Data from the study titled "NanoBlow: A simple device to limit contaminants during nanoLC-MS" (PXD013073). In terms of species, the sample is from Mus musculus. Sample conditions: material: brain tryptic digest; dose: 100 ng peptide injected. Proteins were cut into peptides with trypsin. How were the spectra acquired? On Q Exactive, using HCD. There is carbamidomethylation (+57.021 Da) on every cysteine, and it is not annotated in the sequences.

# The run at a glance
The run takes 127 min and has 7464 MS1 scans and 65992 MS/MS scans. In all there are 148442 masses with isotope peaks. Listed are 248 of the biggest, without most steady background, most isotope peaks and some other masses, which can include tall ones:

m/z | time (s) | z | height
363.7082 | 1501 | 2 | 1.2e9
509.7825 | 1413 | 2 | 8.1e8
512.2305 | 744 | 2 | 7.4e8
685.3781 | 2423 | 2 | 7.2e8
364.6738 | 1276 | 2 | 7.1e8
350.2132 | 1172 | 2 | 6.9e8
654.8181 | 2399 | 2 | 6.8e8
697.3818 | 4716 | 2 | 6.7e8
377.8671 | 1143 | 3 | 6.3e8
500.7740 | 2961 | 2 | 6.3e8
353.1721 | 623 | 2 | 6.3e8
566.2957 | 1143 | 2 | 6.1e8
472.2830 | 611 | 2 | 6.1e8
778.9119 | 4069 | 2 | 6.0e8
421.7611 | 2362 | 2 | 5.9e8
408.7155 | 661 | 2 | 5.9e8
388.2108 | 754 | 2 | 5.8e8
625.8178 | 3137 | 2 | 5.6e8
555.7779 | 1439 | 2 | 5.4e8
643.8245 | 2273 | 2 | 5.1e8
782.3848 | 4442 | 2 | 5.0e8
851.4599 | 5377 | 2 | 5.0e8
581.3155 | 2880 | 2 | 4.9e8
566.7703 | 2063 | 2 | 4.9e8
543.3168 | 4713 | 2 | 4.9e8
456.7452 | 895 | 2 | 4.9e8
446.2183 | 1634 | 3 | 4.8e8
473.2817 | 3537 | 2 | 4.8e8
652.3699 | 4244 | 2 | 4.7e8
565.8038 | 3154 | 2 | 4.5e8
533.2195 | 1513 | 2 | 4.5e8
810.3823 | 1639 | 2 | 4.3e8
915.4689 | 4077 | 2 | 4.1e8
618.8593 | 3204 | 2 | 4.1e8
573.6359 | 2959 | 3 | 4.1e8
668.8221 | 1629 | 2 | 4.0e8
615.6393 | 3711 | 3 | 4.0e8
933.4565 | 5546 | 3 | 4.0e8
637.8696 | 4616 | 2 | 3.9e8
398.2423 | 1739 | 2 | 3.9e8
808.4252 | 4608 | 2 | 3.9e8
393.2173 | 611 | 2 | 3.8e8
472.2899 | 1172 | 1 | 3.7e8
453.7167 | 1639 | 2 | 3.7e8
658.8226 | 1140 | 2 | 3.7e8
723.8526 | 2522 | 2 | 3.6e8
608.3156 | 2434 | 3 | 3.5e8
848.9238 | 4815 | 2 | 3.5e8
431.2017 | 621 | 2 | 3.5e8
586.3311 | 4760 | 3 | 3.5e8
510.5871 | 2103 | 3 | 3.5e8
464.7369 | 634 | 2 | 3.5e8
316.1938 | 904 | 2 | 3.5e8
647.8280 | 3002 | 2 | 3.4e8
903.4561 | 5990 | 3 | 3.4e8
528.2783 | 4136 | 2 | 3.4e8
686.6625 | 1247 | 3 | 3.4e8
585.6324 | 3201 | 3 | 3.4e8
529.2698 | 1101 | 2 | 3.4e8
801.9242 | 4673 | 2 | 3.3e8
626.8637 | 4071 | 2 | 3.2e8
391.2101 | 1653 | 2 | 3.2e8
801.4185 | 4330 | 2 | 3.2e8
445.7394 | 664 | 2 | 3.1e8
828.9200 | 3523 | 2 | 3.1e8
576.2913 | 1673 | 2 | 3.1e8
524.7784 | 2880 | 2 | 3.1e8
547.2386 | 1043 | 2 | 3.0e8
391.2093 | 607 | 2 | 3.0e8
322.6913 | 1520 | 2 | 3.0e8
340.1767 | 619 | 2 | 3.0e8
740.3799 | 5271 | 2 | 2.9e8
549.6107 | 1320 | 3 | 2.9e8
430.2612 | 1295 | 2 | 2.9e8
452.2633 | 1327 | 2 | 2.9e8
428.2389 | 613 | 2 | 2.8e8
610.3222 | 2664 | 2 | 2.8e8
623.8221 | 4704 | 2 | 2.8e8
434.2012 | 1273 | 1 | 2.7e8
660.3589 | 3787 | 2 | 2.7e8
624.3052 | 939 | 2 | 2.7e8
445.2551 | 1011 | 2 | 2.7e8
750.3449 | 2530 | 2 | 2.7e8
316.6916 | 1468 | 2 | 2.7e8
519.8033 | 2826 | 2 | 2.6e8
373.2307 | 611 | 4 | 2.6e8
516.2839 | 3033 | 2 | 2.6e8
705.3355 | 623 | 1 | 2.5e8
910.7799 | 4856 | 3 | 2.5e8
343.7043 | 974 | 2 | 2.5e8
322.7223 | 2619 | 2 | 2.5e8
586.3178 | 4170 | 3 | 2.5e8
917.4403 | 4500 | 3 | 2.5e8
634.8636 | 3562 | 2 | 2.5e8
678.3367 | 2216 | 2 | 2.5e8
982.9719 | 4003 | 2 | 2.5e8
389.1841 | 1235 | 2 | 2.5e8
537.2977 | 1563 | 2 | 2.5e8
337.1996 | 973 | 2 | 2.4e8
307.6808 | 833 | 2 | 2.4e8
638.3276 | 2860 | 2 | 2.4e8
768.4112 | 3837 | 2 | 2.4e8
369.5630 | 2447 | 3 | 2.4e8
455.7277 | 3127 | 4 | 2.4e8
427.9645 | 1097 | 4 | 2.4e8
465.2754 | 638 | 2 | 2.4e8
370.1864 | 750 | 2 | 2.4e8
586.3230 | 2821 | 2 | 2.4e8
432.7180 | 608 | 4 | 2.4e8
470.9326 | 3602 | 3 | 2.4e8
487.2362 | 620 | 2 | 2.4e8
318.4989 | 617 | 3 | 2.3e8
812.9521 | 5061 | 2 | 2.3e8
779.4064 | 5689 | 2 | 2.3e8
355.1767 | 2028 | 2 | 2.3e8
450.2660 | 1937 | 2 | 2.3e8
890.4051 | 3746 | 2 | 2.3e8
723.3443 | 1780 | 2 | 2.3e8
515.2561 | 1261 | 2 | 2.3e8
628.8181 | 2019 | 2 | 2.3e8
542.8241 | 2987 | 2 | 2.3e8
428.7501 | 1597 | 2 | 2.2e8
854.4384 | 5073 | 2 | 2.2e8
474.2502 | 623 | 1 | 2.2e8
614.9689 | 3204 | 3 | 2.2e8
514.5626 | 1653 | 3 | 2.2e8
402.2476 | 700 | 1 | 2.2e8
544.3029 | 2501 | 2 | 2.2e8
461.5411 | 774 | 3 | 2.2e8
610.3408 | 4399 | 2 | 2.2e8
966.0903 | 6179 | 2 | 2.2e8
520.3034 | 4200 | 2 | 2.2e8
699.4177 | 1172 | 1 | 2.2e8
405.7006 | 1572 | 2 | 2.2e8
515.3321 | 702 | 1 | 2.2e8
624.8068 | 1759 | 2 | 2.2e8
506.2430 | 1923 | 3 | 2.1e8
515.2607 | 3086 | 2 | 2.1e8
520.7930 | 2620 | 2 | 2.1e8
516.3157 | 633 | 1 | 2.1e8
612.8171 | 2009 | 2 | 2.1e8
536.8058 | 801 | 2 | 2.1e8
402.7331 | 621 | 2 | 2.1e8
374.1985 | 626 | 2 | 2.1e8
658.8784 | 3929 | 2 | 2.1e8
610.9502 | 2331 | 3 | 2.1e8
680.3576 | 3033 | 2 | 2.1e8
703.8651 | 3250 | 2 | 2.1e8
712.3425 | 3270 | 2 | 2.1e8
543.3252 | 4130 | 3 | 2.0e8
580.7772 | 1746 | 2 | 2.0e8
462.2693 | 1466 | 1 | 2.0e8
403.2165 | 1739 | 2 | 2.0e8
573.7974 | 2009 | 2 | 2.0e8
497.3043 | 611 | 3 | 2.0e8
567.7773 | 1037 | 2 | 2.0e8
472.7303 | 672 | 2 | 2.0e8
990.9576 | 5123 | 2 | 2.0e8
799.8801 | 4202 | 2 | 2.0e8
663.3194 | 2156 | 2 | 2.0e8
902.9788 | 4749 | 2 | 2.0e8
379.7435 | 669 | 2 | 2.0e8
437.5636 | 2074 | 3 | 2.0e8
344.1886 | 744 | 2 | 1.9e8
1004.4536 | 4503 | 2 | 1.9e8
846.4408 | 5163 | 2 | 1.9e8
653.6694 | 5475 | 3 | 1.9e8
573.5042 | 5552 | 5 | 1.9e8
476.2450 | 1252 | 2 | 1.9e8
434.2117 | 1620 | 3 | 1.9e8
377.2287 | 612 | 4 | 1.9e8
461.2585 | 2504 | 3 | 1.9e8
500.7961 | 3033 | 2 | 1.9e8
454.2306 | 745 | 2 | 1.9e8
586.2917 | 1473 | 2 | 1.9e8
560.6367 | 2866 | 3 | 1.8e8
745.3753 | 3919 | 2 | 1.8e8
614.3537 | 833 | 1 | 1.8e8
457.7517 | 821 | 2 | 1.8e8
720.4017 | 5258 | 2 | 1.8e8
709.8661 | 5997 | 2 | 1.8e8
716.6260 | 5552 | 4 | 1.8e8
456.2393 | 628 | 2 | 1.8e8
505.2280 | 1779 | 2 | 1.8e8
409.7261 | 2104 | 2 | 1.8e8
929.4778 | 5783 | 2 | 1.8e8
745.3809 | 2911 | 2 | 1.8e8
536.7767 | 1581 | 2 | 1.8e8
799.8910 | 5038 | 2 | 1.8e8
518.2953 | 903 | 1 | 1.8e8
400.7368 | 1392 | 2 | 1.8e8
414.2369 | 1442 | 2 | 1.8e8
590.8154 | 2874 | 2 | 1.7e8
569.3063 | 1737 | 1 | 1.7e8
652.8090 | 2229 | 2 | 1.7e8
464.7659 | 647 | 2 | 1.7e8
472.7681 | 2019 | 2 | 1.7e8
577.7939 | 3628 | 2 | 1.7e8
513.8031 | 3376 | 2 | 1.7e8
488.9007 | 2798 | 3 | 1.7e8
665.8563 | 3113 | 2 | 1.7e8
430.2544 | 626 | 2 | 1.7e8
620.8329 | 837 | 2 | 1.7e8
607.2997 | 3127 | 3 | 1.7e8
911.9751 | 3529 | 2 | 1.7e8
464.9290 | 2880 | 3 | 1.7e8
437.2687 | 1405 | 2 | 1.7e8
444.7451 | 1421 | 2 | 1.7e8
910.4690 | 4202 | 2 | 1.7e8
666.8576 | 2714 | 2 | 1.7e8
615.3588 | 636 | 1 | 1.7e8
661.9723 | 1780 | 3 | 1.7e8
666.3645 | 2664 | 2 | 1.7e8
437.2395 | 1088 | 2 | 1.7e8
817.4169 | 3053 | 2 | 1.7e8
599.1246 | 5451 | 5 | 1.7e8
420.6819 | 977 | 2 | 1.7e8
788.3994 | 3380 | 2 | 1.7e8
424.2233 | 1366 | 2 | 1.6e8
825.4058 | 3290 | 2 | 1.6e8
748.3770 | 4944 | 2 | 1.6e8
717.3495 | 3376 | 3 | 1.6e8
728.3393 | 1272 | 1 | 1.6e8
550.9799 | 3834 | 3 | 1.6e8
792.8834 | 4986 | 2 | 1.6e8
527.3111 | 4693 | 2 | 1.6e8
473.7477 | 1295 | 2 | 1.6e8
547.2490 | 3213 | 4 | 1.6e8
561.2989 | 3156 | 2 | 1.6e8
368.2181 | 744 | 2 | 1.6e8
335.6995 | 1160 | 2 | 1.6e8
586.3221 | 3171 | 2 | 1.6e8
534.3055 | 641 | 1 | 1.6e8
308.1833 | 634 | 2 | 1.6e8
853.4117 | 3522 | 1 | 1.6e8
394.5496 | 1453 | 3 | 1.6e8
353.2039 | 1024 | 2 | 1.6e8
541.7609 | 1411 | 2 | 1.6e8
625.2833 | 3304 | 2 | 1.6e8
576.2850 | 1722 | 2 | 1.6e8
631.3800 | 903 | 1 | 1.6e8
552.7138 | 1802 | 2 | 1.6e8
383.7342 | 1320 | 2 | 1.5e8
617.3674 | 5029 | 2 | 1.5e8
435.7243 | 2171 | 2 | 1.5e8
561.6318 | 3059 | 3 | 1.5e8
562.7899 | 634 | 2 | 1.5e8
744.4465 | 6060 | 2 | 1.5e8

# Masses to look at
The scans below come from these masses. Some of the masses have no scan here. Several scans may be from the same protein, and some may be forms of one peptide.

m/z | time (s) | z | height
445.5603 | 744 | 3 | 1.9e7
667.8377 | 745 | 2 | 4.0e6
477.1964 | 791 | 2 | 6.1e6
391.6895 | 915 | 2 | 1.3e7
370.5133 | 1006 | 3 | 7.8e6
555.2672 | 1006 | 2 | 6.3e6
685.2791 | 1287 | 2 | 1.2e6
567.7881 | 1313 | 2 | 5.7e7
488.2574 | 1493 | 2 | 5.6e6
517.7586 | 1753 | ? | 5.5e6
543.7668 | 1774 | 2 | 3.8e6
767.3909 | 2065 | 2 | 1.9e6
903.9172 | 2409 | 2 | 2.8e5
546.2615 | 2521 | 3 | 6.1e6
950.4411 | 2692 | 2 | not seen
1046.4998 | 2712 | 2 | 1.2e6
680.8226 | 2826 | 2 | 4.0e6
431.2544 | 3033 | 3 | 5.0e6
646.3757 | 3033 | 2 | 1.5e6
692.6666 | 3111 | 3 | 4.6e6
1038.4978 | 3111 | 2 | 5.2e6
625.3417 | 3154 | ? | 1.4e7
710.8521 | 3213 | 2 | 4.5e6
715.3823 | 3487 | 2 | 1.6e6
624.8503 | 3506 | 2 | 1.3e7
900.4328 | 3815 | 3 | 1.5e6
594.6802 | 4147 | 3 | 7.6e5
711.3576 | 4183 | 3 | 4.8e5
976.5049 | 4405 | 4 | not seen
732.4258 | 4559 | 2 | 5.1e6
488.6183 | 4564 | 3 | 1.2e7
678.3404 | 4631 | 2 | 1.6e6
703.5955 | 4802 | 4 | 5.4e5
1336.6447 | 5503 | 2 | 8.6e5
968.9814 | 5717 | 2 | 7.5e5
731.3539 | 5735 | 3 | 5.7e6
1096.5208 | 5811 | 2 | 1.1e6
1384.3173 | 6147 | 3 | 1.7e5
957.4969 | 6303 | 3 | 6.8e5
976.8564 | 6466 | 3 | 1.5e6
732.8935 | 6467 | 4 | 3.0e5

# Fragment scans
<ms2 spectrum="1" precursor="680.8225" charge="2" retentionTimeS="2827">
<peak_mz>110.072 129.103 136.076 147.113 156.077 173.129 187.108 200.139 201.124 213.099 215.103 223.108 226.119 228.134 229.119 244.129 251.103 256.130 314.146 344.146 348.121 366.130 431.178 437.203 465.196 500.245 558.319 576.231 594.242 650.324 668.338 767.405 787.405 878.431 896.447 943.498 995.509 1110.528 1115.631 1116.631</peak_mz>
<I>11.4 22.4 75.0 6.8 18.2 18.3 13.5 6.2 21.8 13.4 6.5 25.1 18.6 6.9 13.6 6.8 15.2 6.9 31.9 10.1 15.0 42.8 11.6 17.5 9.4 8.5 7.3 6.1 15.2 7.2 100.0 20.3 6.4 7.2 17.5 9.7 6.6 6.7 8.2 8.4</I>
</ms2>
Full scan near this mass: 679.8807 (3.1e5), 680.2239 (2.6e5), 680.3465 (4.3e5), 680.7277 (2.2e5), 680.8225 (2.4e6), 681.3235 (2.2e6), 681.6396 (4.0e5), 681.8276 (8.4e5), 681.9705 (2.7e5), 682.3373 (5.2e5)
Plausible peptides:
#1 YSDVEVPASVTGH, 0.99
Fragment annotation: 110.072: imm. H | 136.076: imm. Y | 156.077: y1 | 173.129: internal-VT-CO | 187.108: internal-SV | 201.124: internal-VT | 213.099: y2 | 215.103: internal-DV | 223.108: a2 | 229.119: internal-VE | 251.103: b2 | 256.130: internal-PAS | 314.146: y3 | 344.146: internal-DVE | 348.121: b3-H2O | 366.130: b3 | 431.178: internal-SDVE | 437.203: a4 | 465.196: b4 | 500.245: y5 | 576.231: b5-H2O | 594.242: b5 | 650.324: y7-H2O | 668.338: y7 | 767.405: y8 | 878.431: y9-H2O | 896.447: y9 | 995.509: y10

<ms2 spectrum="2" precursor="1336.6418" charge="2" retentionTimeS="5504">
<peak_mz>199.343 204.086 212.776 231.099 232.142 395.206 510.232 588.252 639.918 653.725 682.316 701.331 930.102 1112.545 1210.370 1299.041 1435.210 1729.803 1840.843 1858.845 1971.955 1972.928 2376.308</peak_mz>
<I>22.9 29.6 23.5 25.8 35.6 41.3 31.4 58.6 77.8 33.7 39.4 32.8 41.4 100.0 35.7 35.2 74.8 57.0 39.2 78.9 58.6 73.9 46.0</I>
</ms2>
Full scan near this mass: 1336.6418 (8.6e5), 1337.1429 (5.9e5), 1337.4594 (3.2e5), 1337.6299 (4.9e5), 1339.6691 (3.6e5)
Plausible peptides:
#1 LSEEEILENQDLFLTSEATDYGR, 0.90
Fragment annotation: 232.142: y2 | 395.206: y3 | 510.232: y4 | 588.252: b5 | 682.316: y6 | 701.331: b6 | 1729.803: y15 | 1840.843: y16-H2O | 1858.845: y16 | 1972.928: b17-H2O

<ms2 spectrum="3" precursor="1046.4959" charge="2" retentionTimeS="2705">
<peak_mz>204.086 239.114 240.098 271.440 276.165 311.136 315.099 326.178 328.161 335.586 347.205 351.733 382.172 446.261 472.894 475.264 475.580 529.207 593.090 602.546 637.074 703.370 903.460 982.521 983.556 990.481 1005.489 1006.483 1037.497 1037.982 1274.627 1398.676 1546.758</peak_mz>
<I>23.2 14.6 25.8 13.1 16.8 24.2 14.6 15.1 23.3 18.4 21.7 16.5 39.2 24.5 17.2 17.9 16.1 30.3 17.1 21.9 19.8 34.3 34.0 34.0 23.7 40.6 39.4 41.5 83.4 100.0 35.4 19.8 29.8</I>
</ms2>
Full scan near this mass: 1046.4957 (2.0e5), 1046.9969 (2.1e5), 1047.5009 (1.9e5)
Plausible peptides:
#1 QQAAM[Oxidation]GSQGNLSAEVEQATR, 0.90
Fragment annotation: 239.114: b2-H2O | 240.098: b2-NH3 | 276.165: y2 | 311.136: b3-NH3 | 328.161: b3 | 347.205: y3 | 382.172: b4-NH3 | 475.264: y4 | 529.207: b5-NH3 | 703.370: y6 | 903.460: y8 | 990.481: y9 | 1037.497: parent-H2O^2+ | 1037.982: parent-NH3^2+ | 1274.627: y12 | 1546.758: y15

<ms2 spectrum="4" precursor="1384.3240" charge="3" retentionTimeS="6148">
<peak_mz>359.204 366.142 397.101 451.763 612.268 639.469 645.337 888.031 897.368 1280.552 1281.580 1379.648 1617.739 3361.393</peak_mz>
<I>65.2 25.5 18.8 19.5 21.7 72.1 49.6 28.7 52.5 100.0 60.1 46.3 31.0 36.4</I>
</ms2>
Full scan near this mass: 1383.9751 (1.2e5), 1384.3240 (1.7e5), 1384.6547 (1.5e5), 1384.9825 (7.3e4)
Plausible peptides:
#1 M[Oxidation]YTDIQEPMLNAAQEQFGGNPFASLVSSSSSAEGTQPSR isolated at M+2, 0.45
#2 M[Oxidation]YTDIQEPMLNAAQEQFGGN[Deamidated]PFASLVSSSSSAEGTQPSR isolated at M+1, 0.05
#3 M[Oxidation]YTDIQEPMLN[Deamidated]AAQEQFGGNPFASLVSSSSSAEGTQPSR isolated at M+1, 0.05
The extra dalton could be deamidation or an isotope peak.
Fragment annotation, assuming the first: 359.204: y3 | 645.337: y6 | 897.368: b7 | 1280.552: y13 | 1379.648: y14 | 1617.739: y32-H2O^2+

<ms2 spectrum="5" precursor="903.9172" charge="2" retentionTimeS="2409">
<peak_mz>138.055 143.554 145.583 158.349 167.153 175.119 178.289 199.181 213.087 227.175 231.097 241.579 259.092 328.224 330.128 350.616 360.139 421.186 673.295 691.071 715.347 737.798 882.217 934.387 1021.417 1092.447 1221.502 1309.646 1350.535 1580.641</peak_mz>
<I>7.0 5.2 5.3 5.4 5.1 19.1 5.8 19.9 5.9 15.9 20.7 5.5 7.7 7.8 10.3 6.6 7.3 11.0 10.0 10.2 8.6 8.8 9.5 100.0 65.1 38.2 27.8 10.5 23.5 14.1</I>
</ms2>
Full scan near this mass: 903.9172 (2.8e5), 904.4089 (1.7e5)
Plausible peptides:
#1 ILTEEEASPQCQMDR, 0.90
Fragment annotation: 175.119: y1 | 199.181: a2 | 213.087: internal-TE-H2O | 227.175: b2 | 231.097: internal-TE | 259.092: internal-EE | 328.224: b3 | 330.128: internal-EEA | 360.139: internal-TEE | 421.186: y3 | 715.347: b6 | 934.387: y7 | 1021.417: y8 | 1092.447: y9 | 1221.502: y10 | 1350.535: y11 | 1580.641: y13

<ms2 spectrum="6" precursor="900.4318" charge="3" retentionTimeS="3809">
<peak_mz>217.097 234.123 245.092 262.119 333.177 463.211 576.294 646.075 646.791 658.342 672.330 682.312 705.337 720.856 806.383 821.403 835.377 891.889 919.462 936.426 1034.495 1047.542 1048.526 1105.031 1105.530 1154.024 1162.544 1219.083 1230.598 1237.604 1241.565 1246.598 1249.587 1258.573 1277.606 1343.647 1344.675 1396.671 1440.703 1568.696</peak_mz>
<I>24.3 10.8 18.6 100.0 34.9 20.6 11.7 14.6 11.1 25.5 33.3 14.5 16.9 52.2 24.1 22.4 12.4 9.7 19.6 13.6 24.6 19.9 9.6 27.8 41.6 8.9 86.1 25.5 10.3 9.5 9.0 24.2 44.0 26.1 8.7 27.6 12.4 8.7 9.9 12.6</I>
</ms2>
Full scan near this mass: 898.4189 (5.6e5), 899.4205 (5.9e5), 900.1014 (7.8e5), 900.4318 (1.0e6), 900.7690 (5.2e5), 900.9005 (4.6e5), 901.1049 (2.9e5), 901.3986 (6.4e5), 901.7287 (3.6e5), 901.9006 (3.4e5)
Plausible peptides:
#1 FNIDGNNERPTPPPNVDYPLDGEK isolated at M+1, 0.40
Fragment annotation: 234.123: a2 | 245.092: b2-NH3 | 262.119: b2 | 333.177: y3 | 658.342: y6 | 672.330: y12^2+ | 720.856: y13^2+ | 821.403: y7 | 936.426: y8 | 1105.031: y20^2+ | 1105.530: y20^2+ M+1 | 1154.024: y21-NH3^2+ | 1162.544: y21^2+ | 1219.083: y22^2+ | 1241.565: b11-NH3 | 1246.598: y11 | 1258.573: b11 | 1343.647: y12 | 1440.703: y13

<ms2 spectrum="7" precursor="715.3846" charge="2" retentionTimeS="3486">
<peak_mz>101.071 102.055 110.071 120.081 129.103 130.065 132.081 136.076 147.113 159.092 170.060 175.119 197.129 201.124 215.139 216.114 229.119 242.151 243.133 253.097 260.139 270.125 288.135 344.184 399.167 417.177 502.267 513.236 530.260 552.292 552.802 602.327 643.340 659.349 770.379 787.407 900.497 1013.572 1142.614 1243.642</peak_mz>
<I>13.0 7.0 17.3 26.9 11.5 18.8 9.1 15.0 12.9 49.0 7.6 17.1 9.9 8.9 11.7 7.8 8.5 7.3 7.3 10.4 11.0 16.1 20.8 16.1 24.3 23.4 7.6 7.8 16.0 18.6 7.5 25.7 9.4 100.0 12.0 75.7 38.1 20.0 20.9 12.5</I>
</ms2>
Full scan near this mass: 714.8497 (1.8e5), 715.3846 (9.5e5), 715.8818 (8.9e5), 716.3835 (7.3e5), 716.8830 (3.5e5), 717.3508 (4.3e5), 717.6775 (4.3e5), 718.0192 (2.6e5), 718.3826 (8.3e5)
Plausible peptides:
#1 WTELLQGPSAATR, 0.99
Fragment annotation: 101.071: imm. Q | 102.055: imm. E | 159.092: imm. W | 175.119: y1 | 215.139: internal-EL-CO | 242.151: internal-LQ | 243.133: internal-EL | 260.139: a2 | 270.125: b2-H2O | 288.135: b2 | 344.184: internal-TEL | 399.167: b3-H2O | 417.177: b3 | 502.267: a4 | 530.260: b4 | 602.327: y6 | 643.340: b5 | 659.349: y7 | 770.379: y8-NH3 | 787.407: y8 | 900.497: y9 | 1013.572: y10 | 1142.614: y11

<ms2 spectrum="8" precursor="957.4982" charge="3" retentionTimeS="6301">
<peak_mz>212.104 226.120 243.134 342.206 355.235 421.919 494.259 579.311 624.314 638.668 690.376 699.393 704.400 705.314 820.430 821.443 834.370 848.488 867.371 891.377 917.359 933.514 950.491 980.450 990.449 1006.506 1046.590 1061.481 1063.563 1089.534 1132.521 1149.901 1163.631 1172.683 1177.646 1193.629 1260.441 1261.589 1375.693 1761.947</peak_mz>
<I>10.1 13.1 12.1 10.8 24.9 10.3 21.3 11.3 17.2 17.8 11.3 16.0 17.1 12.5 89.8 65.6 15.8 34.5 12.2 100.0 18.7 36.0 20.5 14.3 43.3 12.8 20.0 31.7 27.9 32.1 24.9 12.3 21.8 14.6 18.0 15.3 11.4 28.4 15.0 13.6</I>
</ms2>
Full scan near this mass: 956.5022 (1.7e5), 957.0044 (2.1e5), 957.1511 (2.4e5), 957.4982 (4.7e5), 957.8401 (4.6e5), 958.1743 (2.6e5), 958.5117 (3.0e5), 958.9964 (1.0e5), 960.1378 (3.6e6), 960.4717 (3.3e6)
Plausible peptides:
#1 LLQPGPLEPLGGPGAVLEAAVGEENEGTR, 0.90
Fragment annotation: 212.104: internal-GGP | 226.120: internal-PGA | 355.235: b3 | 494.259: internal-PGPLE | 705.314: y6 | 834.370: y7 | 848.488: b8 | 891.377: y8 | 990.449: y9 | 1061.481: y10 | 1132.521: y11 | 1172.683: b12 | 1261.589: y12

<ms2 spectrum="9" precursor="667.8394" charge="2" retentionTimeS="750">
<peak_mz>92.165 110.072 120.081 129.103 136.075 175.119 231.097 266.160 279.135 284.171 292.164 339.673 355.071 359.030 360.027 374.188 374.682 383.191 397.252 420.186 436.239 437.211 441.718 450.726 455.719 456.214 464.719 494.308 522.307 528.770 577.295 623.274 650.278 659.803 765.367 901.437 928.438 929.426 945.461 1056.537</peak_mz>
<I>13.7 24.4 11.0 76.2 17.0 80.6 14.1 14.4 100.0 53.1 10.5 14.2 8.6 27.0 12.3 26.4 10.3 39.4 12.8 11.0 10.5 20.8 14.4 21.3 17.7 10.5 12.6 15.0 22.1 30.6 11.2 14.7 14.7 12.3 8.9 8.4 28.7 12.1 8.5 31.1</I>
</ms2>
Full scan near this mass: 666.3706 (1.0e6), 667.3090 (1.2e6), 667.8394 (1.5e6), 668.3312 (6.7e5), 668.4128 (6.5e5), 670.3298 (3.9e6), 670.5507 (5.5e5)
Plausible peptides:
#1 R[Dimethyl]GGHQNSYKPY, 0.85
Fragment annotation: 110.072: imm. H | 136.075: imm. Y | 279.135: y2 | 292.164: internal-YK | 339.673: b6^2+ | 374.188: b7-H2O^2+ | 374.682: b7-NH3^2+ | 383.191: b7^2+ | 436.239: b4 | 455.719: b8-H2O^2+ | 456.214: b8-NH3^2+ | 464.719: b8^2+ | 528.770: b9^2+ | 577.295: b10^2+ | 765.367: b7 | 928.438: b8 | 1056.537: b9

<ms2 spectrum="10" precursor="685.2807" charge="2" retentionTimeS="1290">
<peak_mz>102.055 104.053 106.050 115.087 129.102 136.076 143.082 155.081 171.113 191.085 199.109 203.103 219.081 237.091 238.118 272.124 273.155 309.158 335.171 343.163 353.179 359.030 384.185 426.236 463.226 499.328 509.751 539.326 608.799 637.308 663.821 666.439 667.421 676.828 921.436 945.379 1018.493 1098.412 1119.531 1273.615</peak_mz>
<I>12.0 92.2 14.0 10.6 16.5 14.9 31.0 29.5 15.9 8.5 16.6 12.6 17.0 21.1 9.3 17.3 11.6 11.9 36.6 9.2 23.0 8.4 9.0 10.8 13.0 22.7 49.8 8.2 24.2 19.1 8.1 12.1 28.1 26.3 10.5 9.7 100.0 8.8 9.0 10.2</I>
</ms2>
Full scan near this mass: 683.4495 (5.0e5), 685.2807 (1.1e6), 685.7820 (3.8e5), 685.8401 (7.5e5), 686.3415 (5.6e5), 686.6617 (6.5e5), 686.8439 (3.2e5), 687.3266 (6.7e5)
Plausible peptides:
#1 AAEATEDQETSMS, 0.99
Fragment annotation: 102.055: imm. E | 104.053: imm. M | 106.050: y1 | 115.087: a2 | 143.082: b2 | 219.081: y2-H2O | 237.091: y2 | 272.124: b3 | 343.163: b4 | 945.379: b9 | 1098.412: y10

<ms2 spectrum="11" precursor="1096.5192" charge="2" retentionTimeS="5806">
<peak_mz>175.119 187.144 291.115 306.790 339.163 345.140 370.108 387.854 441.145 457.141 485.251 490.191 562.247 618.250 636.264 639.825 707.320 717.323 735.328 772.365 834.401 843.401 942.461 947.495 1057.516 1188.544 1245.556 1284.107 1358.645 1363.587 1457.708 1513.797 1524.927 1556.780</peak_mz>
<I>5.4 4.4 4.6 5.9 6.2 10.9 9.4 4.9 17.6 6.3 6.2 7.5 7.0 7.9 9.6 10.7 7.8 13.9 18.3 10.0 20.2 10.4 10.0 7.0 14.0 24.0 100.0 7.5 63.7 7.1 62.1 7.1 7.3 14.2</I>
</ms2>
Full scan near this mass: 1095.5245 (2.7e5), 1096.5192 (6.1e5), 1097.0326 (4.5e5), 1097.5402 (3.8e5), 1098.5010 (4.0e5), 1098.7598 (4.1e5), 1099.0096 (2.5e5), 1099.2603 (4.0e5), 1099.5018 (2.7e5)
Plausible peptides:
#1 AGYTDQVVIGMDVAASEFYR, 0.99
Fragment annotation: 175.119: y1 | 345.140: internal-TDQ | 485.251: y3 | 490.191: b5-H2O | 618.250: b6-H2O | 636.264: b6 | 717.323: b7-H2O | 735.328: b7 | 772.365: y6 | 834.401: b8 | 843.401: y7 | 942.461: y8 | 947.495: b9 | 1188.544: y10 | 1245.556: y11 | 1358.645: y12 | 1457.708: y13 | 1556.780: y14

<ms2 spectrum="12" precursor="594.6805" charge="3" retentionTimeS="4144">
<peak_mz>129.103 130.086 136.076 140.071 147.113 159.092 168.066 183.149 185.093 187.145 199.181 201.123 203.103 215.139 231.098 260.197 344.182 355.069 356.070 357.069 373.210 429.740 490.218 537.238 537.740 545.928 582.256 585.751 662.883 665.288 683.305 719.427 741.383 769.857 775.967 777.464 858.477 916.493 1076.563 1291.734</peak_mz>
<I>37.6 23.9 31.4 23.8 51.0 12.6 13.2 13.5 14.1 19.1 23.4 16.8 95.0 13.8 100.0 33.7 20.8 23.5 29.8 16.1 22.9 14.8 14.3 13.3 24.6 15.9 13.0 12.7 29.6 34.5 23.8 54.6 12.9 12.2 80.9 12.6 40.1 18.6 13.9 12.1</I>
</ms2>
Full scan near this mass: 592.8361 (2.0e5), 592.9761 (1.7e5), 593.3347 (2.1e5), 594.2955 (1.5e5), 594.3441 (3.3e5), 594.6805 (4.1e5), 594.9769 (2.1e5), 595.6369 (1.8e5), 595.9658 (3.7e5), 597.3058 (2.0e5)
Plausible peptides: none found

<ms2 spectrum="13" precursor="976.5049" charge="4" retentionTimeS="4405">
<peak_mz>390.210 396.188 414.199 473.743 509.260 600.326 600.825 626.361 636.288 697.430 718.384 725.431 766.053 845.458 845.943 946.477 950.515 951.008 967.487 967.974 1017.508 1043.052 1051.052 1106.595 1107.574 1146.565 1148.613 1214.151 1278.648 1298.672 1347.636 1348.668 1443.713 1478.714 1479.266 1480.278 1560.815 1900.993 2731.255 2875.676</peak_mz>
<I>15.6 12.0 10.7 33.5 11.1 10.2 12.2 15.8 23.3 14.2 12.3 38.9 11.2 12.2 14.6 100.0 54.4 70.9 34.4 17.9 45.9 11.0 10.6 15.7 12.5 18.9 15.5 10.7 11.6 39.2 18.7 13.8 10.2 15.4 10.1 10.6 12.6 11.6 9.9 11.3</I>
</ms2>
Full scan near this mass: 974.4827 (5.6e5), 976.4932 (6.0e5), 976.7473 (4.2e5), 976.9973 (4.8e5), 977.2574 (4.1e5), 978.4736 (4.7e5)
Plausible peptides:
#1 RVEIQVPKPAEAPN[Deamidated]CPLPSQTLENSEAPMSQLQSR, 0.75
Fragment annotation: 390.210: y3 | 414.199: internal-PSQT | 473.743: y8^2+ | 509.260: y9^2+ | 626.361: b5 | 718.384: y6 | 725.431: b6 | 845.943: b15^2+ | 946.477: y8 | 951.008: b17^2+ | 1017.508: y9 | 1043.052: b19^2+ | 1146.565: y10 | 1148.613: b21-H2O^2+ | 1214.151: b22^2+ | 1278.648: b23^2+ | 1347.636: y12 | 1443.713: b26^2+ | 1479.266: b27^2+ | 1900.993: b17

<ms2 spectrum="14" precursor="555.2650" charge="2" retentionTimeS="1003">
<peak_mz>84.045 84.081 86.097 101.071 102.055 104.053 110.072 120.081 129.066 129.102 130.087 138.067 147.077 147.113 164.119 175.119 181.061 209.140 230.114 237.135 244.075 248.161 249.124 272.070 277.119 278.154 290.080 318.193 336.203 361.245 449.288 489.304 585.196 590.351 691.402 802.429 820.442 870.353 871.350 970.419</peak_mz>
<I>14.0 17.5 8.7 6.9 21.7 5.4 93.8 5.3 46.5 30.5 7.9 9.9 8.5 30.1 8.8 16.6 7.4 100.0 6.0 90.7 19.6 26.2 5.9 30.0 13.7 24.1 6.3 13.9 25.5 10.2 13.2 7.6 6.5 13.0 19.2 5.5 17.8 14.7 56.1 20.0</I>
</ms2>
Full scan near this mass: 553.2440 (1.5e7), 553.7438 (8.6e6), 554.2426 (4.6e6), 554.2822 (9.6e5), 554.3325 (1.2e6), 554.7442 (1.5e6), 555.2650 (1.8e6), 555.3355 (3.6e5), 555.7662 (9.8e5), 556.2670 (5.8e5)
Plausible peptides:
#1 ECETTQITK, 0.99
Fragment annotation: 84.045: imm. E-H2O | 84.081: imm. K-NH3 | 86.097: imm. L/I | 101.071: imm. Q | 102.055: a1 | 129.102: y1-H2O | 130.087: y1-NH3 | 147.113: y1 | 248.161: y2 | 272.070: b2-H2O | 290.080: b2 | 361.245: y3 | 489.304: y4 | 590.351: y5 | 691.402: y6 | 802.429: y7-H2O | 820.442: y7

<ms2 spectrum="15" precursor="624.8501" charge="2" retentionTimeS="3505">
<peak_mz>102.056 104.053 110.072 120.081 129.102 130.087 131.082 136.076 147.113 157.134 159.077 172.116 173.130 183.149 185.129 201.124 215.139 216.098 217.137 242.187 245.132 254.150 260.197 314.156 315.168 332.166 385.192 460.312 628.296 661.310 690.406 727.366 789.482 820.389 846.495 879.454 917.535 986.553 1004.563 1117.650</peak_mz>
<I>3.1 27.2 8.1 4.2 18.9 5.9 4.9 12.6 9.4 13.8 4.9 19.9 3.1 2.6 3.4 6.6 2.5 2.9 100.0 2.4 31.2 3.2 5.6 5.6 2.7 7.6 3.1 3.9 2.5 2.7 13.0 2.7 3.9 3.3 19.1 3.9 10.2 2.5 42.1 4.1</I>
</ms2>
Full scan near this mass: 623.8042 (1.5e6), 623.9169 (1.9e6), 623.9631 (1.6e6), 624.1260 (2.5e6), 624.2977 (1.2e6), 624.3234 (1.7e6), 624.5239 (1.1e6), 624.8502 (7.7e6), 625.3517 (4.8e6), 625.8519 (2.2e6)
Plausible peptides:
#1 MLSAGVTETVLK, 0.99
Fragment annotation: 102.056: imm. E | 104.053: imm. M | 129.102: y1-H2O | 130.087: y1-NH3 | 131.082: internal-SA-CO | 147.113: y1 | 159.077: internal-SA | 173.130: internal-LS-CO | 201.124: internal-LS | 216.098: internal-SAG | 217.137: a2 | 242.187: y2-H2O | 245.132: b2 | 260.197: y2 | 314.156: b3-H2O | 315.168: internal-SAGV | 332.166: b3 | 385.192: b4-H2O | 460.312: y4 | 690.406: y6 | 846.495: y8 | 917.535: y9 | 986.553: y10-H2O | 1004.563: y10 | 1117.650: y11

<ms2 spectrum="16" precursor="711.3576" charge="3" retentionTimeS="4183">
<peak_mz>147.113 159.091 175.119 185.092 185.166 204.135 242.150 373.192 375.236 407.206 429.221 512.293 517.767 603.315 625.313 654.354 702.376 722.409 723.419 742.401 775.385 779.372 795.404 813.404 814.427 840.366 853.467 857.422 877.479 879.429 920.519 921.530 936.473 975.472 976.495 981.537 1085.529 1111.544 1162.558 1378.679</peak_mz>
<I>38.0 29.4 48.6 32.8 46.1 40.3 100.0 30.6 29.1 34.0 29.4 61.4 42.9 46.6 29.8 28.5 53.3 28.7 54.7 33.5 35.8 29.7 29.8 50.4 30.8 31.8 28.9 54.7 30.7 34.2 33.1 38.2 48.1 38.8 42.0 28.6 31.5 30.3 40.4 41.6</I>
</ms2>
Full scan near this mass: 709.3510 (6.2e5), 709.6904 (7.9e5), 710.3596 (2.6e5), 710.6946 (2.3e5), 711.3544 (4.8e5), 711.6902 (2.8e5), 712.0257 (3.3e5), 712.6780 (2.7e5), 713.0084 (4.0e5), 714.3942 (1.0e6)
Plausible peptides:
#1 RPEDTLTYADLDMVHLSR, 0.90
Fragment annotation: 175.119: y1 | 375.236: y3 | 407.206: b7^2+ | 429.221: y7^2+ | 512.293: y4 | 742.401: y6 | 795.404: b7-H2O | 813.404: b7 | 857.422: y7 | 879.429: b15^2+ | 1085.529: y9 | 1162.558: b10

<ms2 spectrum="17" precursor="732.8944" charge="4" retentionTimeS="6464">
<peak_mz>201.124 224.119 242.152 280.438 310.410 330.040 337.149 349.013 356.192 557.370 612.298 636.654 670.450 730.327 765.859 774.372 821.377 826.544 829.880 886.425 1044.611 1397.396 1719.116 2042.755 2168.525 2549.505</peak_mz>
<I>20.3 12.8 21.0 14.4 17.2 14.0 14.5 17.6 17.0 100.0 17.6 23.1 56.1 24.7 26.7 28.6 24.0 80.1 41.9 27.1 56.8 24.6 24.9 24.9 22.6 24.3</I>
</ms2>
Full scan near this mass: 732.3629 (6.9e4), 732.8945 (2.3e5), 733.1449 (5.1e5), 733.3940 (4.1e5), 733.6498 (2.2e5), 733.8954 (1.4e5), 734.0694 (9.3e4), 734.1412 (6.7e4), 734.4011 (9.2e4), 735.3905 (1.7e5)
Plausible peptides:
#1 ALGNICYDSHSLQAQLISMGVIPTLVK, 0.90
Fragment annotation: 201.124: internal-SL | 242.152: b3 | 356.192: b4 | 557.370: y5 | 670.450: y6 | 730.327: b13^2+ | 765.859: b14^2+ | 774.372: b7-H2O | 821.377: b15-NH3^2+ | 826.544: y8 | 829.880: b15^2+ | 886.425: b16^2+ | 1044.611: y10

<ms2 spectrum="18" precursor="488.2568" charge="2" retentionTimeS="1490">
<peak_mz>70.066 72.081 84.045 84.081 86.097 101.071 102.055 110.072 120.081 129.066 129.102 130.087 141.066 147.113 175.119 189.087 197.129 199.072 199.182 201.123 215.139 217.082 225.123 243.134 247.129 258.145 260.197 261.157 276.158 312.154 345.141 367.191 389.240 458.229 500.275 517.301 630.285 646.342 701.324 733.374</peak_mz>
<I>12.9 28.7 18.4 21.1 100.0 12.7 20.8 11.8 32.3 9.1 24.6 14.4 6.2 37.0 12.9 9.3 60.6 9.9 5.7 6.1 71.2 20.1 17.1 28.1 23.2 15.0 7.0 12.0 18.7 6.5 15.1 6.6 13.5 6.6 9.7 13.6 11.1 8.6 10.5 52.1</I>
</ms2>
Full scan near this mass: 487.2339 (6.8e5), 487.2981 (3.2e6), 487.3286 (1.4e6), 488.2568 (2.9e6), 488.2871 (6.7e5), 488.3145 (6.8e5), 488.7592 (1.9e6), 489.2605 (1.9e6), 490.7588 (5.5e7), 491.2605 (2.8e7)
Plausible peptides:
#1 ELSEQIEK, 0.99
Fragment annotation: 84.045: imm. E-H2O | 84.081: imm. K-NH3 | 86.097: imm. L/I | 101.071: imm. Q | 102.055: a1 | 129.102: y1-H2O | 130.087: y1-NH3 | 147.113: y1 | 189.087: internal-SE-CO | 199.072: internal-SE-H2O | 201.123: internal-LS | 215.139: a2 | 217.082: internal-SE | 225.123: b2-H2O | 243.134: b2 | 258.145: y2-H2O | 276.158: y2 | 312.154: b3-H2O | 345.141: internal-SEQ | 367.191: y6^2+ | 389.240: y3 | 458.229: internal-LSEQ | 500.275: y4-NH3 | 517.301: y4 | 646.342: y5 | 733.374: y6

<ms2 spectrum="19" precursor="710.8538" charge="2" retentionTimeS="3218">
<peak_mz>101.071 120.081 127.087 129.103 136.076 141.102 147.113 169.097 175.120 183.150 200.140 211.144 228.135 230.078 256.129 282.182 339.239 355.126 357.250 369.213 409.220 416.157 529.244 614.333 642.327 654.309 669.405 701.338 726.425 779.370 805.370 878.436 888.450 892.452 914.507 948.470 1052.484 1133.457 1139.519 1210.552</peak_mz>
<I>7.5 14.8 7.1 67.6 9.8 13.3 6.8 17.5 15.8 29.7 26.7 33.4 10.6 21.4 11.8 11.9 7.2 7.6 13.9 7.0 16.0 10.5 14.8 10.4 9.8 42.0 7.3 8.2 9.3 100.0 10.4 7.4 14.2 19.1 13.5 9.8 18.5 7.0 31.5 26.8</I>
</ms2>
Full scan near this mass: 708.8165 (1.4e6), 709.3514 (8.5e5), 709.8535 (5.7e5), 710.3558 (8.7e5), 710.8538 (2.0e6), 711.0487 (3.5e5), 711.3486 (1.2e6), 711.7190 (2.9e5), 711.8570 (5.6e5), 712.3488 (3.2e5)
Plausible peptides:
#1 LPASCLPASDSFR, 0.99
Fragment annotation: 120.081: imm. F | 141.102: internal-PA-CO | 169.097: internal-PA | 175.120: y1 | 183.150: a2 | 211.144: b2 | 256.129: internal-PAS | 282.182: b3 | 369.213: b4 | 409.220: y3 | 416.157: internal-PASC | 529.244: b5 | 614.333: a6 | 642.327: b6 | 654.309: y12^2+ | 779.370: y7 | 892.452: y8 | 1052.484: y9 | 1139.519: y10 | 1210.552: y11

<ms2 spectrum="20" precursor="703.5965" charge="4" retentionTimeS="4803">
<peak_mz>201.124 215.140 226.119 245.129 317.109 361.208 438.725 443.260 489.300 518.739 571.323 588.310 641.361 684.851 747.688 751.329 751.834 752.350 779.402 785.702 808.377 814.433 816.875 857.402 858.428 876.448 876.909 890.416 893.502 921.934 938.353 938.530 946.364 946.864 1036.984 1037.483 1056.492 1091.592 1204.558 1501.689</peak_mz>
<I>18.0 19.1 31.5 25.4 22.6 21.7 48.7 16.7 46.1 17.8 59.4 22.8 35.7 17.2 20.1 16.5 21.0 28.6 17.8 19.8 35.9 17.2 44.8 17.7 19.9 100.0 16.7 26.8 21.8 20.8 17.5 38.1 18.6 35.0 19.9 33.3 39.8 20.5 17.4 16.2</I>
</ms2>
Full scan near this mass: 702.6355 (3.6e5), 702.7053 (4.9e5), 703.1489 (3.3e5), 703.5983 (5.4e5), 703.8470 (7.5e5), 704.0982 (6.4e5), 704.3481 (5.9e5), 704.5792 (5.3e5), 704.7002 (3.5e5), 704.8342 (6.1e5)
Plausible peptides:
#1 FPVLNPATEEVICHVEEGDKADVDK, 0.90
Fragment annotation: 245.129: b2 | 361.208: y3 | 571.323: b5 | 747.688: y20^3+ | 751.329: y13^2+ | 751.834: y13^2+ M+1 | 785.702: y21^3+ | 857.402: y15^2+ | 921.934: y16^2+ | 1036.984: y18^2+ | 1037.483: y18^2+ M+1 | 1204.558: y11 | 1501.689: y13

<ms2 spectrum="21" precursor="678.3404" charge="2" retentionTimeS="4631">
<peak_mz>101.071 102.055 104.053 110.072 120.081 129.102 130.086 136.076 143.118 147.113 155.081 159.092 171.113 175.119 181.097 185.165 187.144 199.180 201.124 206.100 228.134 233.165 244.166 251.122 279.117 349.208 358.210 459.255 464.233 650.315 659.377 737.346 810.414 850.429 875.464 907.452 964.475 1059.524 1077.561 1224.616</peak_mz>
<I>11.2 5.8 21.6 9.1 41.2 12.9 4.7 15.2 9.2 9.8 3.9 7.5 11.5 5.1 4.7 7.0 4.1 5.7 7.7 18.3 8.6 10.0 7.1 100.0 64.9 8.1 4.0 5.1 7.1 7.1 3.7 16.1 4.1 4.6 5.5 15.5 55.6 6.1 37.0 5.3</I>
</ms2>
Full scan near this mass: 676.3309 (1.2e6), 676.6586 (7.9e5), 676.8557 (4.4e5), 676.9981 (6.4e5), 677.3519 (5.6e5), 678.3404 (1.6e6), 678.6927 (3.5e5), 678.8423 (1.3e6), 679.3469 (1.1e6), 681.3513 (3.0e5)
Plausible peptides:
#1 MFIGGLSWDTTK, 0.99
Fragment annotation: 104.053: imm. M | 120.081: imm. F | 129.102: y1-H2O | 130.086: y1-NH3 | 143.118: internal-IG-CO | 147.113: y1 | 159.092: imm. W | 171.113: internal-IG | 201.124: internal-LS | 228.134: internal-IGG | 251.122: a2 | 279.117: b2 | 349.208: y3 | 464.233: y4 | 650.315: y5 | 737.346: y6 | 850.429: y7 | 907.452: y8 | 964.475: y9 | 1077.561: y10 | 1224.616: y11

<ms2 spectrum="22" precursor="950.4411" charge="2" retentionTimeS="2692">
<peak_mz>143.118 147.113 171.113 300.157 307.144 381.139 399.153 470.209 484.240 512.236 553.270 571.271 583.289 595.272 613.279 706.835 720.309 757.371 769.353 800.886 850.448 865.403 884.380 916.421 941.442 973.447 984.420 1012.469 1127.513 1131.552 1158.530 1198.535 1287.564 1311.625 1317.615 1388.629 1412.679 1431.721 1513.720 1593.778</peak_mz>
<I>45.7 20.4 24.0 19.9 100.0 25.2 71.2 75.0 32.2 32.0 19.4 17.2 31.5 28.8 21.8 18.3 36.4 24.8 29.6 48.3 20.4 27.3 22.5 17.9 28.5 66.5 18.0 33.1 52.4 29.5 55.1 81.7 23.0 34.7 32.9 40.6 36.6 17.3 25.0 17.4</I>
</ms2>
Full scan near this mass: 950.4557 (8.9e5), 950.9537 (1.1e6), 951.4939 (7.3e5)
Plausible peptides:
#1 Q[Ammonia-loss]ETGITEGQGPVGEEEEK, 0.35
Fragment annotation: 147.113: y1 | 381.139: b4-H2O | 399.153: b4 | 484.240: a5 | 512.236: b5 | 595.272: b6-H2O | 613.279: b6 | 720.309: y6 | 916.421: y8 | 973.447: y9 | 984.420: b10 | 1158.530: y11 | 1287.564: y12 | 1388.629: y13

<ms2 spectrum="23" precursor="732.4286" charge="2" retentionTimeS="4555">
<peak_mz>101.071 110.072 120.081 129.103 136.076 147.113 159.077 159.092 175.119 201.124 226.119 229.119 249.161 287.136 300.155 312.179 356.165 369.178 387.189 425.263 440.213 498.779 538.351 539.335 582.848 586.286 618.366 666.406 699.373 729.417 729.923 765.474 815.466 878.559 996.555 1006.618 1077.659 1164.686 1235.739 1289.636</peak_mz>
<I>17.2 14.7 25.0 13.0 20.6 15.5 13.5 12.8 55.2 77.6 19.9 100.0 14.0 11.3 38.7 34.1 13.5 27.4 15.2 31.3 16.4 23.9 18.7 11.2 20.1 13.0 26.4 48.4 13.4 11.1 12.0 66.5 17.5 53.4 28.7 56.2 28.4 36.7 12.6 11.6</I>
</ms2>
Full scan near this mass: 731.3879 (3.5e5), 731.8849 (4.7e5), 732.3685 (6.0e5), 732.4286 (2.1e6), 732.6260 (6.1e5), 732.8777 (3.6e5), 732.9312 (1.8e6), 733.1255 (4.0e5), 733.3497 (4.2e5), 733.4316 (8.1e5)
Plausible peptides:
#1 DLASAQLVQILHR, 0.99
Fragment annotation: 101.071: imm. Q | 110.072: imm. H | 159.077: internal-AS | 175.119: y1 | 201.124: a2 | 229.119: b2 | 287.136: internal-SAQ | 300.155: b3 | 312.179: y2 | 369.178: b4-H2O | 387.189: b4 | 425.263: y3 | 440.213: b5-H2O | 538.351: y4 | 539.335: y9^2+ | 582.848: y10^2+ | 586.286: b6 | 618.366: y11^2+ | 666.406: y5 | 699.373: b7 | 765.474: y6 | 878.559: y7 | 1006.618: y8 | 1077.659: y9 | 1164.686: y10

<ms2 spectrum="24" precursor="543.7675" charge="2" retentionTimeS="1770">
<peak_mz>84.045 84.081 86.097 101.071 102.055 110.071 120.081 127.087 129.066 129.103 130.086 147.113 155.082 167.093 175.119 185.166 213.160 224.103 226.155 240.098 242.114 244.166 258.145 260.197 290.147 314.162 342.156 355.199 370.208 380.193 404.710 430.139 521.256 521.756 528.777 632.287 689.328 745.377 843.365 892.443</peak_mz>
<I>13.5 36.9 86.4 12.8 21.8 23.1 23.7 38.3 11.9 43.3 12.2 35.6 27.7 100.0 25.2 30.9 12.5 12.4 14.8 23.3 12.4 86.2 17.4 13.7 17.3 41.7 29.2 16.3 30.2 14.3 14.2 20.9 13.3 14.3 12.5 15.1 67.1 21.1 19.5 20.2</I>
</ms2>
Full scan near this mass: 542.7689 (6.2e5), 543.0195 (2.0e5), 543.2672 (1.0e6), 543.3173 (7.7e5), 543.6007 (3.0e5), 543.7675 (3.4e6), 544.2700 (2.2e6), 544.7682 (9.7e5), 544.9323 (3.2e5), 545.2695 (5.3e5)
Plausible peptides:
#1 GPSGVPCGDIK, 0.99
Fragment annotation: 84.081: imm. K-NH3 | 86.097: imm. L/I | 127.087: a2 | 129.103: y1-H2O | 130.086: y1-NH3 | 147.113: y1 | 155.082: b2 | 224.103: b3-H2O | 242.114: b3 | 260.197: y2 | 380.193: b5-H2O | 430.139: internal-PCGD | 689.328: y6

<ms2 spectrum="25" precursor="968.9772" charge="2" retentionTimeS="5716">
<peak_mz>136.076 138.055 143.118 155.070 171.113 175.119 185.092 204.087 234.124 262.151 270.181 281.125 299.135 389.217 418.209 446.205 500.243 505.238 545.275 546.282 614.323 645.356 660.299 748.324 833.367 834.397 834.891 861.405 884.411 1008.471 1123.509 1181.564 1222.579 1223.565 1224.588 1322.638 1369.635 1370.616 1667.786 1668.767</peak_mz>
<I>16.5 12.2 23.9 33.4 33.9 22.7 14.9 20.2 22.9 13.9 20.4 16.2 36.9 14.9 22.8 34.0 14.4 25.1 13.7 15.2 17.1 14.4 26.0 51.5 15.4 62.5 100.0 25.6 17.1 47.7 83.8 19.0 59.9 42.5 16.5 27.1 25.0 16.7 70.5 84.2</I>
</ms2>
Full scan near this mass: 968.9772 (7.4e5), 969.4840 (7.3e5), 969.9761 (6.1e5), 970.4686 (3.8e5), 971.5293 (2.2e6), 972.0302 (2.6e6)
Plausible peptides:
#1 GLVPSNFVDFIQDNESR, 0.99
Fragment annotation: 143.118: a2 | 171.113: b2 | 175.119: y1 | 185.092: internal-PS | 262.151: y2 | 270.181: b3 | 281.125: internal-PSN-H2O | 299.135: internal-PSN | 389.217: internal-FIQ | 446.205: internal-PSNF | 505.238: y4 | 545.275: internal-PSNFV | 660.299: internal-PSNFVD | 748.324: y6 | 834.397: y14^2+ | 861.405: y7 | 1008.471: y8 | 1123.509: y9 | 1222.579: y10 | 1369.635: y11 | 1667.786: y14

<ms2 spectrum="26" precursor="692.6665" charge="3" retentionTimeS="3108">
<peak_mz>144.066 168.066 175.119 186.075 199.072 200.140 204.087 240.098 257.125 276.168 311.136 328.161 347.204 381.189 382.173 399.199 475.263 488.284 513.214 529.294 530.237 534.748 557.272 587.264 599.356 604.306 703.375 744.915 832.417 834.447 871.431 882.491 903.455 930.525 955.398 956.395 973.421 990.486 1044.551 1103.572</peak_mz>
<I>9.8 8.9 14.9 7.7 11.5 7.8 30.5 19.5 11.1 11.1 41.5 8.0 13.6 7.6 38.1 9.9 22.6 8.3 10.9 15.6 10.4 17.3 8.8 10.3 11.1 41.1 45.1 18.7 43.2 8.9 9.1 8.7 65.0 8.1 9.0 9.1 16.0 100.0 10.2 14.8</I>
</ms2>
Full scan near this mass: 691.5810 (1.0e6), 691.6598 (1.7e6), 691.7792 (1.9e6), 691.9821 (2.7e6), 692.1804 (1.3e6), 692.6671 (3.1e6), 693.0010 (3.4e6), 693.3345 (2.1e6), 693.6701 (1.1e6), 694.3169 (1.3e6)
Against scan 3, the neutral mass is about 16.00 Da lighter. Shared peaks include scan 3's b3, y2, y3, y4, y6, y8 and y9.
Plausible peptides:
#1 QQAAMGSQGNLSAEVEQATR, 0.99
Fragment annotation: 175.119: y1 | 240.098: b2-NH3 | 257.125: b2 | 276.168: y2 | 311.136: b3-NH3 | 328.161: b3 | 347.204: y3 | 381.189: b4-H2O | 382.173: b4-NH3 | 399.199: b4 | 475.263: y4 | 513.214: b5-NH3 | 530.237: b5 | 587.264: b6 | 604.306: y5 | 703.375: y6 | 832.417: y7 | 903.455: y8 | 956.395: b10-NH3 | 973.421: b10 | 990.486: y9 | 1103.572: y10

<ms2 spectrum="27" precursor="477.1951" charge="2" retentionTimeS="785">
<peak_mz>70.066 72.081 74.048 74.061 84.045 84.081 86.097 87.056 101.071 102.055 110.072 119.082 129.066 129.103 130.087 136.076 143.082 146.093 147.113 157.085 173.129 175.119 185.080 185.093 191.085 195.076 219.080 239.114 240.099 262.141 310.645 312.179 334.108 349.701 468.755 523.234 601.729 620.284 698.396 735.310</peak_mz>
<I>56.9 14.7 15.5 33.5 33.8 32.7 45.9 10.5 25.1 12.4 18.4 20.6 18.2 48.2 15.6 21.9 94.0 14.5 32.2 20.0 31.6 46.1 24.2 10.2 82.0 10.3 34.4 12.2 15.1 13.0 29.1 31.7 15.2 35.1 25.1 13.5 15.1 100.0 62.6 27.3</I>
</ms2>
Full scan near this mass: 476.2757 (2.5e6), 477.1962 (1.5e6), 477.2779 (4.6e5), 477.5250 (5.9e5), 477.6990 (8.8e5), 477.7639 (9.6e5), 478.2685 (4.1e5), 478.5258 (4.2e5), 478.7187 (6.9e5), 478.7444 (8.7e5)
Plausible peptides:
#1 SMDPSCTR, 0.99
Fragment annotation: 70.066: imm. P | 74.061: imm. T | 175.119: y1 | 191.085: a2 | 219.080: b2 | 310.645: y5^2+ | 334.108: b3 | 523.234: y4 | 620.284: y5 | 735.310: y6

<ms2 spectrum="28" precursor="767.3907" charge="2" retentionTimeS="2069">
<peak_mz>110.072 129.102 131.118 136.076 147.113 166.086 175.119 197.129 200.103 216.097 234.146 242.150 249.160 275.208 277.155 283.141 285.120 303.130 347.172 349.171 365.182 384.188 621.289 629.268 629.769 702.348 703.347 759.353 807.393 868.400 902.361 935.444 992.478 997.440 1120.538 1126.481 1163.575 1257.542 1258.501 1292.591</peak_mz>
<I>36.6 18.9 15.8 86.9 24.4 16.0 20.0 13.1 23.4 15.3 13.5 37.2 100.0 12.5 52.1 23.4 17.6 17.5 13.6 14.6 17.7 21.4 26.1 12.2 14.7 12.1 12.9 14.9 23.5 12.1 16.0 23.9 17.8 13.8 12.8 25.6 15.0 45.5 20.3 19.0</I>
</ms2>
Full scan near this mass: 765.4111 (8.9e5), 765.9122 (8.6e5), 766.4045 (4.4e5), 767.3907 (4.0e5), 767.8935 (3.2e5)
Plausible peptides:
#1 LQEDLQSVSSGSQR, 0.90
Fragment annotation: 175.119: y1 | 242.150: b2 | 621.289: y6 | 702.348: y7-H2O | 703.347: y7-NH3 | 807.393: y8 | 935.444: y9 | 1163.575: y11 | 1292.591: y12

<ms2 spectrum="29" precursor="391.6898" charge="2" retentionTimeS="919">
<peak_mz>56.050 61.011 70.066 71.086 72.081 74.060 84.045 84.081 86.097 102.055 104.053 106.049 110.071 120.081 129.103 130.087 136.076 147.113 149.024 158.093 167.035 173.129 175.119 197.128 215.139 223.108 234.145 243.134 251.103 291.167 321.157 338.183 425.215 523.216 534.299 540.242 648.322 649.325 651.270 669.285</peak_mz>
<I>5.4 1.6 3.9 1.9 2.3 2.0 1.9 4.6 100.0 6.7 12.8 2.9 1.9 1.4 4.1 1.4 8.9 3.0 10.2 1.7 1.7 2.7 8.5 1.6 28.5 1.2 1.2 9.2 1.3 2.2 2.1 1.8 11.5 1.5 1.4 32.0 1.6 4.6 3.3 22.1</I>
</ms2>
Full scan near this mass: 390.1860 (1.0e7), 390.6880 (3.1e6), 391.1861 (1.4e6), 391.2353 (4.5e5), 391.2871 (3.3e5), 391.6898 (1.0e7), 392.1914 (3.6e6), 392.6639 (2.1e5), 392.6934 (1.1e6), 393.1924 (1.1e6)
Plausible peptides:
#1 ITCSSSK, 0.45
#2 LTCSSSK, 0.45
Mass alone cannot separate the I and L versions.
Fragment annotation, assuming the first: 74.060: imm. T | 84.081: imm. K-NH3 | 86.097: imm. L/I | 129.103: y1-H2O | 130.087: y1-NH3 | 147.113: y1 | 197.128: b2-H2O | 215.139: b2 | 234.145: y2 | 651.270: y6-H2O | 669.285: y6

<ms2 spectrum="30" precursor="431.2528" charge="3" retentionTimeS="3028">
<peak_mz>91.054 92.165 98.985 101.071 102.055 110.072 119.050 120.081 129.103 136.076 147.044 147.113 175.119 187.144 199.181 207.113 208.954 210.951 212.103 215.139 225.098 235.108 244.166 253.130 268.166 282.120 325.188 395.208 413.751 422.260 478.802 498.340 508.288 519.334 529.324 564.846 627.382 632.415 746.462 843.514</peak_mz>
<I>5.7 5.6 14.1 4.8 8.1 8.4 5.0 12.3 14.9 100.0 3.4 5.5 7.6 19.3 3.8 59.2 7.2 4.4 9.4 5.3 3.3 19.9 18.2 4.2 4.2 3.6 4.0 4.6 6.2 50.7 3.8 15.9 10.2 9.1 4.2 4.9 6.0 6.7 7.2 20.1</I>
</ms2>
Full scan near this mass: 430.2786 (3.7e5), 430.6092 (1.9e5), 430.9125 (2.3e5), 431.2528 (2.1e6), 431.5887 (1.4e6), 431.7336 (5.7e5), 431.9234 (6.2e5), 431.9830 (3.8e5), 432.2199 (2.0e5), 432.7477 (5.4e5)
Plausible peptides:
#1 SHGLLIEQGIPK, 0.90
Fragment annotation: 101.071: imm. Q | 102.055: imm. E | 110.072: imm. H | 129.103: y1-H2O | 147.113: y1 | 225.098: b2 | 244.166: y2 | 282.120: b3 | 395.208: b4 | 508.288: b5

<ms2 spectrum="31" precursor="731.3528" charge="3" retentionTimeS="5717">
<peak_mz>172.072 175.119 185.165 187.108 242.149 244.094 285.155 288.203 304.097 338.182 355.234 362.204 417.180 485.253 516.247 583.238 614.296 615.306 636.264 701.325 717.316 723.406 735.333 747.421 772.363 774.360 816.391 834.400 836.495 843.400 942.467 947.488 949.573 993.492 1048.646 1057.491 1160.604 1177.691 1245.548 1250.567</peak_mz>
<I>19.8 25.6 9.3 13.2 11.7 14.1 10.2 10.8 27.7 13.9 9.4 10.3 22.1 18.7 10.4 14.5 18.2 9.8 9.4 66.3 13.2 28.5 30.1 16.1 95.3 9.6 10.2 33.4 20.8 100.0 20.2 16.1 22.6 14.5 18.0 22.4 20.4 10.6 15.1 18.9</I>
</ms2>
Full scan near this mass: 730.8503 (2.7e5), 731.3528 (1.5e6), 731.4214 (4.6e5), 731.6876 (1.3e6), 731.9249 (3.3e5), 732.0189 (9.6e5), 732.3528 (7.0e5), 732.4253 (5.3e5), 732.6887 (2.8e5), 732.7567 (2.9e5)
The same neutral mass as scan 11, at another charge. Recurring here: scan 11's b8, b9, y1, y3, y6, y7, y8 and y11.
Plausible peptides:
#1 AGYTDQVVIGMDVAASEFYR, 0.99
Fragment annotation: 175.119: y1 | 242.149: internal-VAA | 244.094: internal-DQ | 304.097: internal-GMD | 338.182: y2 | 417.180: internal-IGMD | 485.253: y3 | 614.296: y4 | 636.264: b6 | 701.325: y5 | 717.316: b7-H2O | 735.333: b7 | 772.363: y6 | 816.391: b8-H2O | 834.400: b8 | 843.400: y7 | 942.467: y8 | 947.488: b9 | 1057.491: y9 | 1245.548: y11 | 1250.567: b12
Probable second peptide in the scan: GNLEVLLFTIQSK (2+), giving 172.072: b2 | 285.155: b3 | 362.204: y3 | 723.406: y6 | 949.573: y8 | 1048.646: y9 | 1177.691: y10

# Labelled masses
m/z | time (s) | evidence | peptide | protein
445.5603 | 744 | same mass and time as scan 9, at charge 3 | R[Dimethyl]GGHQNSYKPY | Hnrnpd
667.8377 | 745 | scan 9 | R[Dimethyl]GGHQNSYKPY | Hnrnpd
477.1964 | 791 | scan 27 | SMDPSCTR | Myadm
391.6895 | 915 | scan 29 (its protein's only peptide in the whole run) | ITCSSSK (I or L uncertain) | Chml (or a close relative) (rests on one peptide)
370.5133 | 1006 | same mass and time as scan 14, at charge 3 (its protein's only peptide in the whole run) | ECETTQITK | Gucy1a2 (rests on one peptide)
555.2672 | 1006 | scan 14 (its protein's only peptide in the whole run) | ECETTQITK | Gucy1a2 (rests on one peptide)
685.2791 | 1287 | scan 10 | AAEATEDQETSMS | Atcay
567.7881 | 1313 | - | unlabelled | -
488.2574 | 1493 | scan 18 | ELSEQIEK | Ezr
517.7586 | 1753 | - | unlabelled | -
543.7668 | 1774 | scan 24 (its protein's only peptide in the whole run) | GPSGVPCGDIK | Grm7 (rests on one peptide)
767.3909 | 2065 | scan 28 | LQEDLQSVSSGSQR | Dgki
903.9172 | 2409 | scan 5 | ILTEEEASPQCQMDR | Nckipsd
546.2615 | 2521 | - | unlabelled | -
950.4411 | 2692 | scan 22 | Q[Ammonia-loss]ETGITEGQGPVGEEEEK (only a guess) | Denr, if the peptide is right
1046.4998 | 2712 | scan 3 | QQAAM[Oxidation]GSQGNLSAEVEQATR | Atp6v1g2
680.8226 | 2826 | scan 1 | YSDVEVPASVTGH | Add1
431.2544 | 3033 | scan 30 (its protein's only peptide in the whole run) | SHGLLIEQGIPK | Nt5c3a (rests on one peptide)
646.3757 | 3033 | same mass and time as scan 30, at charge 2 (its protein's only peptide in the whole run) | SHGLLIEQGIPK | Nt5c3a (rests on one peptide)
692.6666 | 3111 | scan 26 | QQAAMGSQGNLSAEVEQATR | Atp6v1g2
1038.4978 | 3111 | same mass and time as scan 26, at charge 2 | QQAAMGSQGNLSAEVEQATR | Atp6v1g2
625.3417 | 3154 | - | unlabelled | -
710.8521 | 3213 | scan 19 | LPASCLPASDSFR | Wdr7
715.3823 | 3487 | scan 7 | WTELLQGPSAATR | Stx6
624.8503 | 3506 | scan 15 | MLSAGVTETVLK | Rap1gds1
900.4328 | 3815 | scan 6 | FNIDGNNERPTPPPNVDYPLDGEK isolated at M+1 (only a guess) | Actr10, if the peptide is right
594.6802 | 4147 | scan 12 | unlabelled | -
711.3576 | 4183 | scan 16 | RPEDTLTYADLDMVHLSR | Sirpa
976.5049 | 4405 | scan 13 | RVEIQVPKPAEAPN[Deamidated]CPLPSQTLENSEAPMSQLQSR (uncertain) | Septin9, if the peptide is right
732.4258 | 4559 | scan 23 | DLASAQLVQILHR | Rap1gds1
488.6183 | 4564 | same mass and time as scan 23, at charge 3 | DLASAQLVQILHR | Rap1gds1
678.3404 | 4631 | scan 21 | MFIGGLSWDTTK | Hnrnpd
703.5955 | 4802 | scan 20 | FPVLNPATEEVICHVEEGDKADVDK | Aldh1a1 (or a close relative)
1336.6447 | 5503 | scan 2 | LSEEEILENQDLFLTSEATDYGR | Rcn2
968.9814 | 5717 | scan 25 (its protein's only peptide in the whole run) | GLVPSNFVDFIQDNESR | Rimbp2 (rests on one peptide)
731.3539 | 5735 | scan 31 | AGYTDQVVIGMDVAASEFYR | Eno1
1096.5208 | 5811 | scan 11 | AGYTDQVVIGMDVAASEFYR | Eno1
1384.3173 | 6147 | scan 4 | M[Oxidation]YTDIQEPMLNAAQEQFGGNPFASLVSSSSSAEGTQPSR isolated at M+2 (only a guess) | Ubqln1, if the peptide is right
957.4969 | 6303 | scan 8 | LLQPGPLEPLGGPGAVLEAAVGEENEGTR | Snx4
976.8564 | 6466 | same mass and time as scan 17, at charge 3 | ALGNICYDSHSLQAQLISMGVIPTLVK | a variant or close relative of Rap1gds1
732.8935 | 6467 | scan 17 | ALGNICYDSHSLQAQLISMGVIPTLVK | a variant or close relative of Rap1gds1

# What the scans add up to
- Scans 9 and 21: 2 peptides of Heterogeneous nuclear ribonucleoprotein D0 (Hnrnpd, Q60668). These scans cover residues 99-110 and 345-355 of its 355 residues.
- Scans 15, 17 and 23: 3 peptides of Rap1 GTPase-GDP dissociation stimulator 1 (Rap1gds1, E9Q912) or of its close relatives.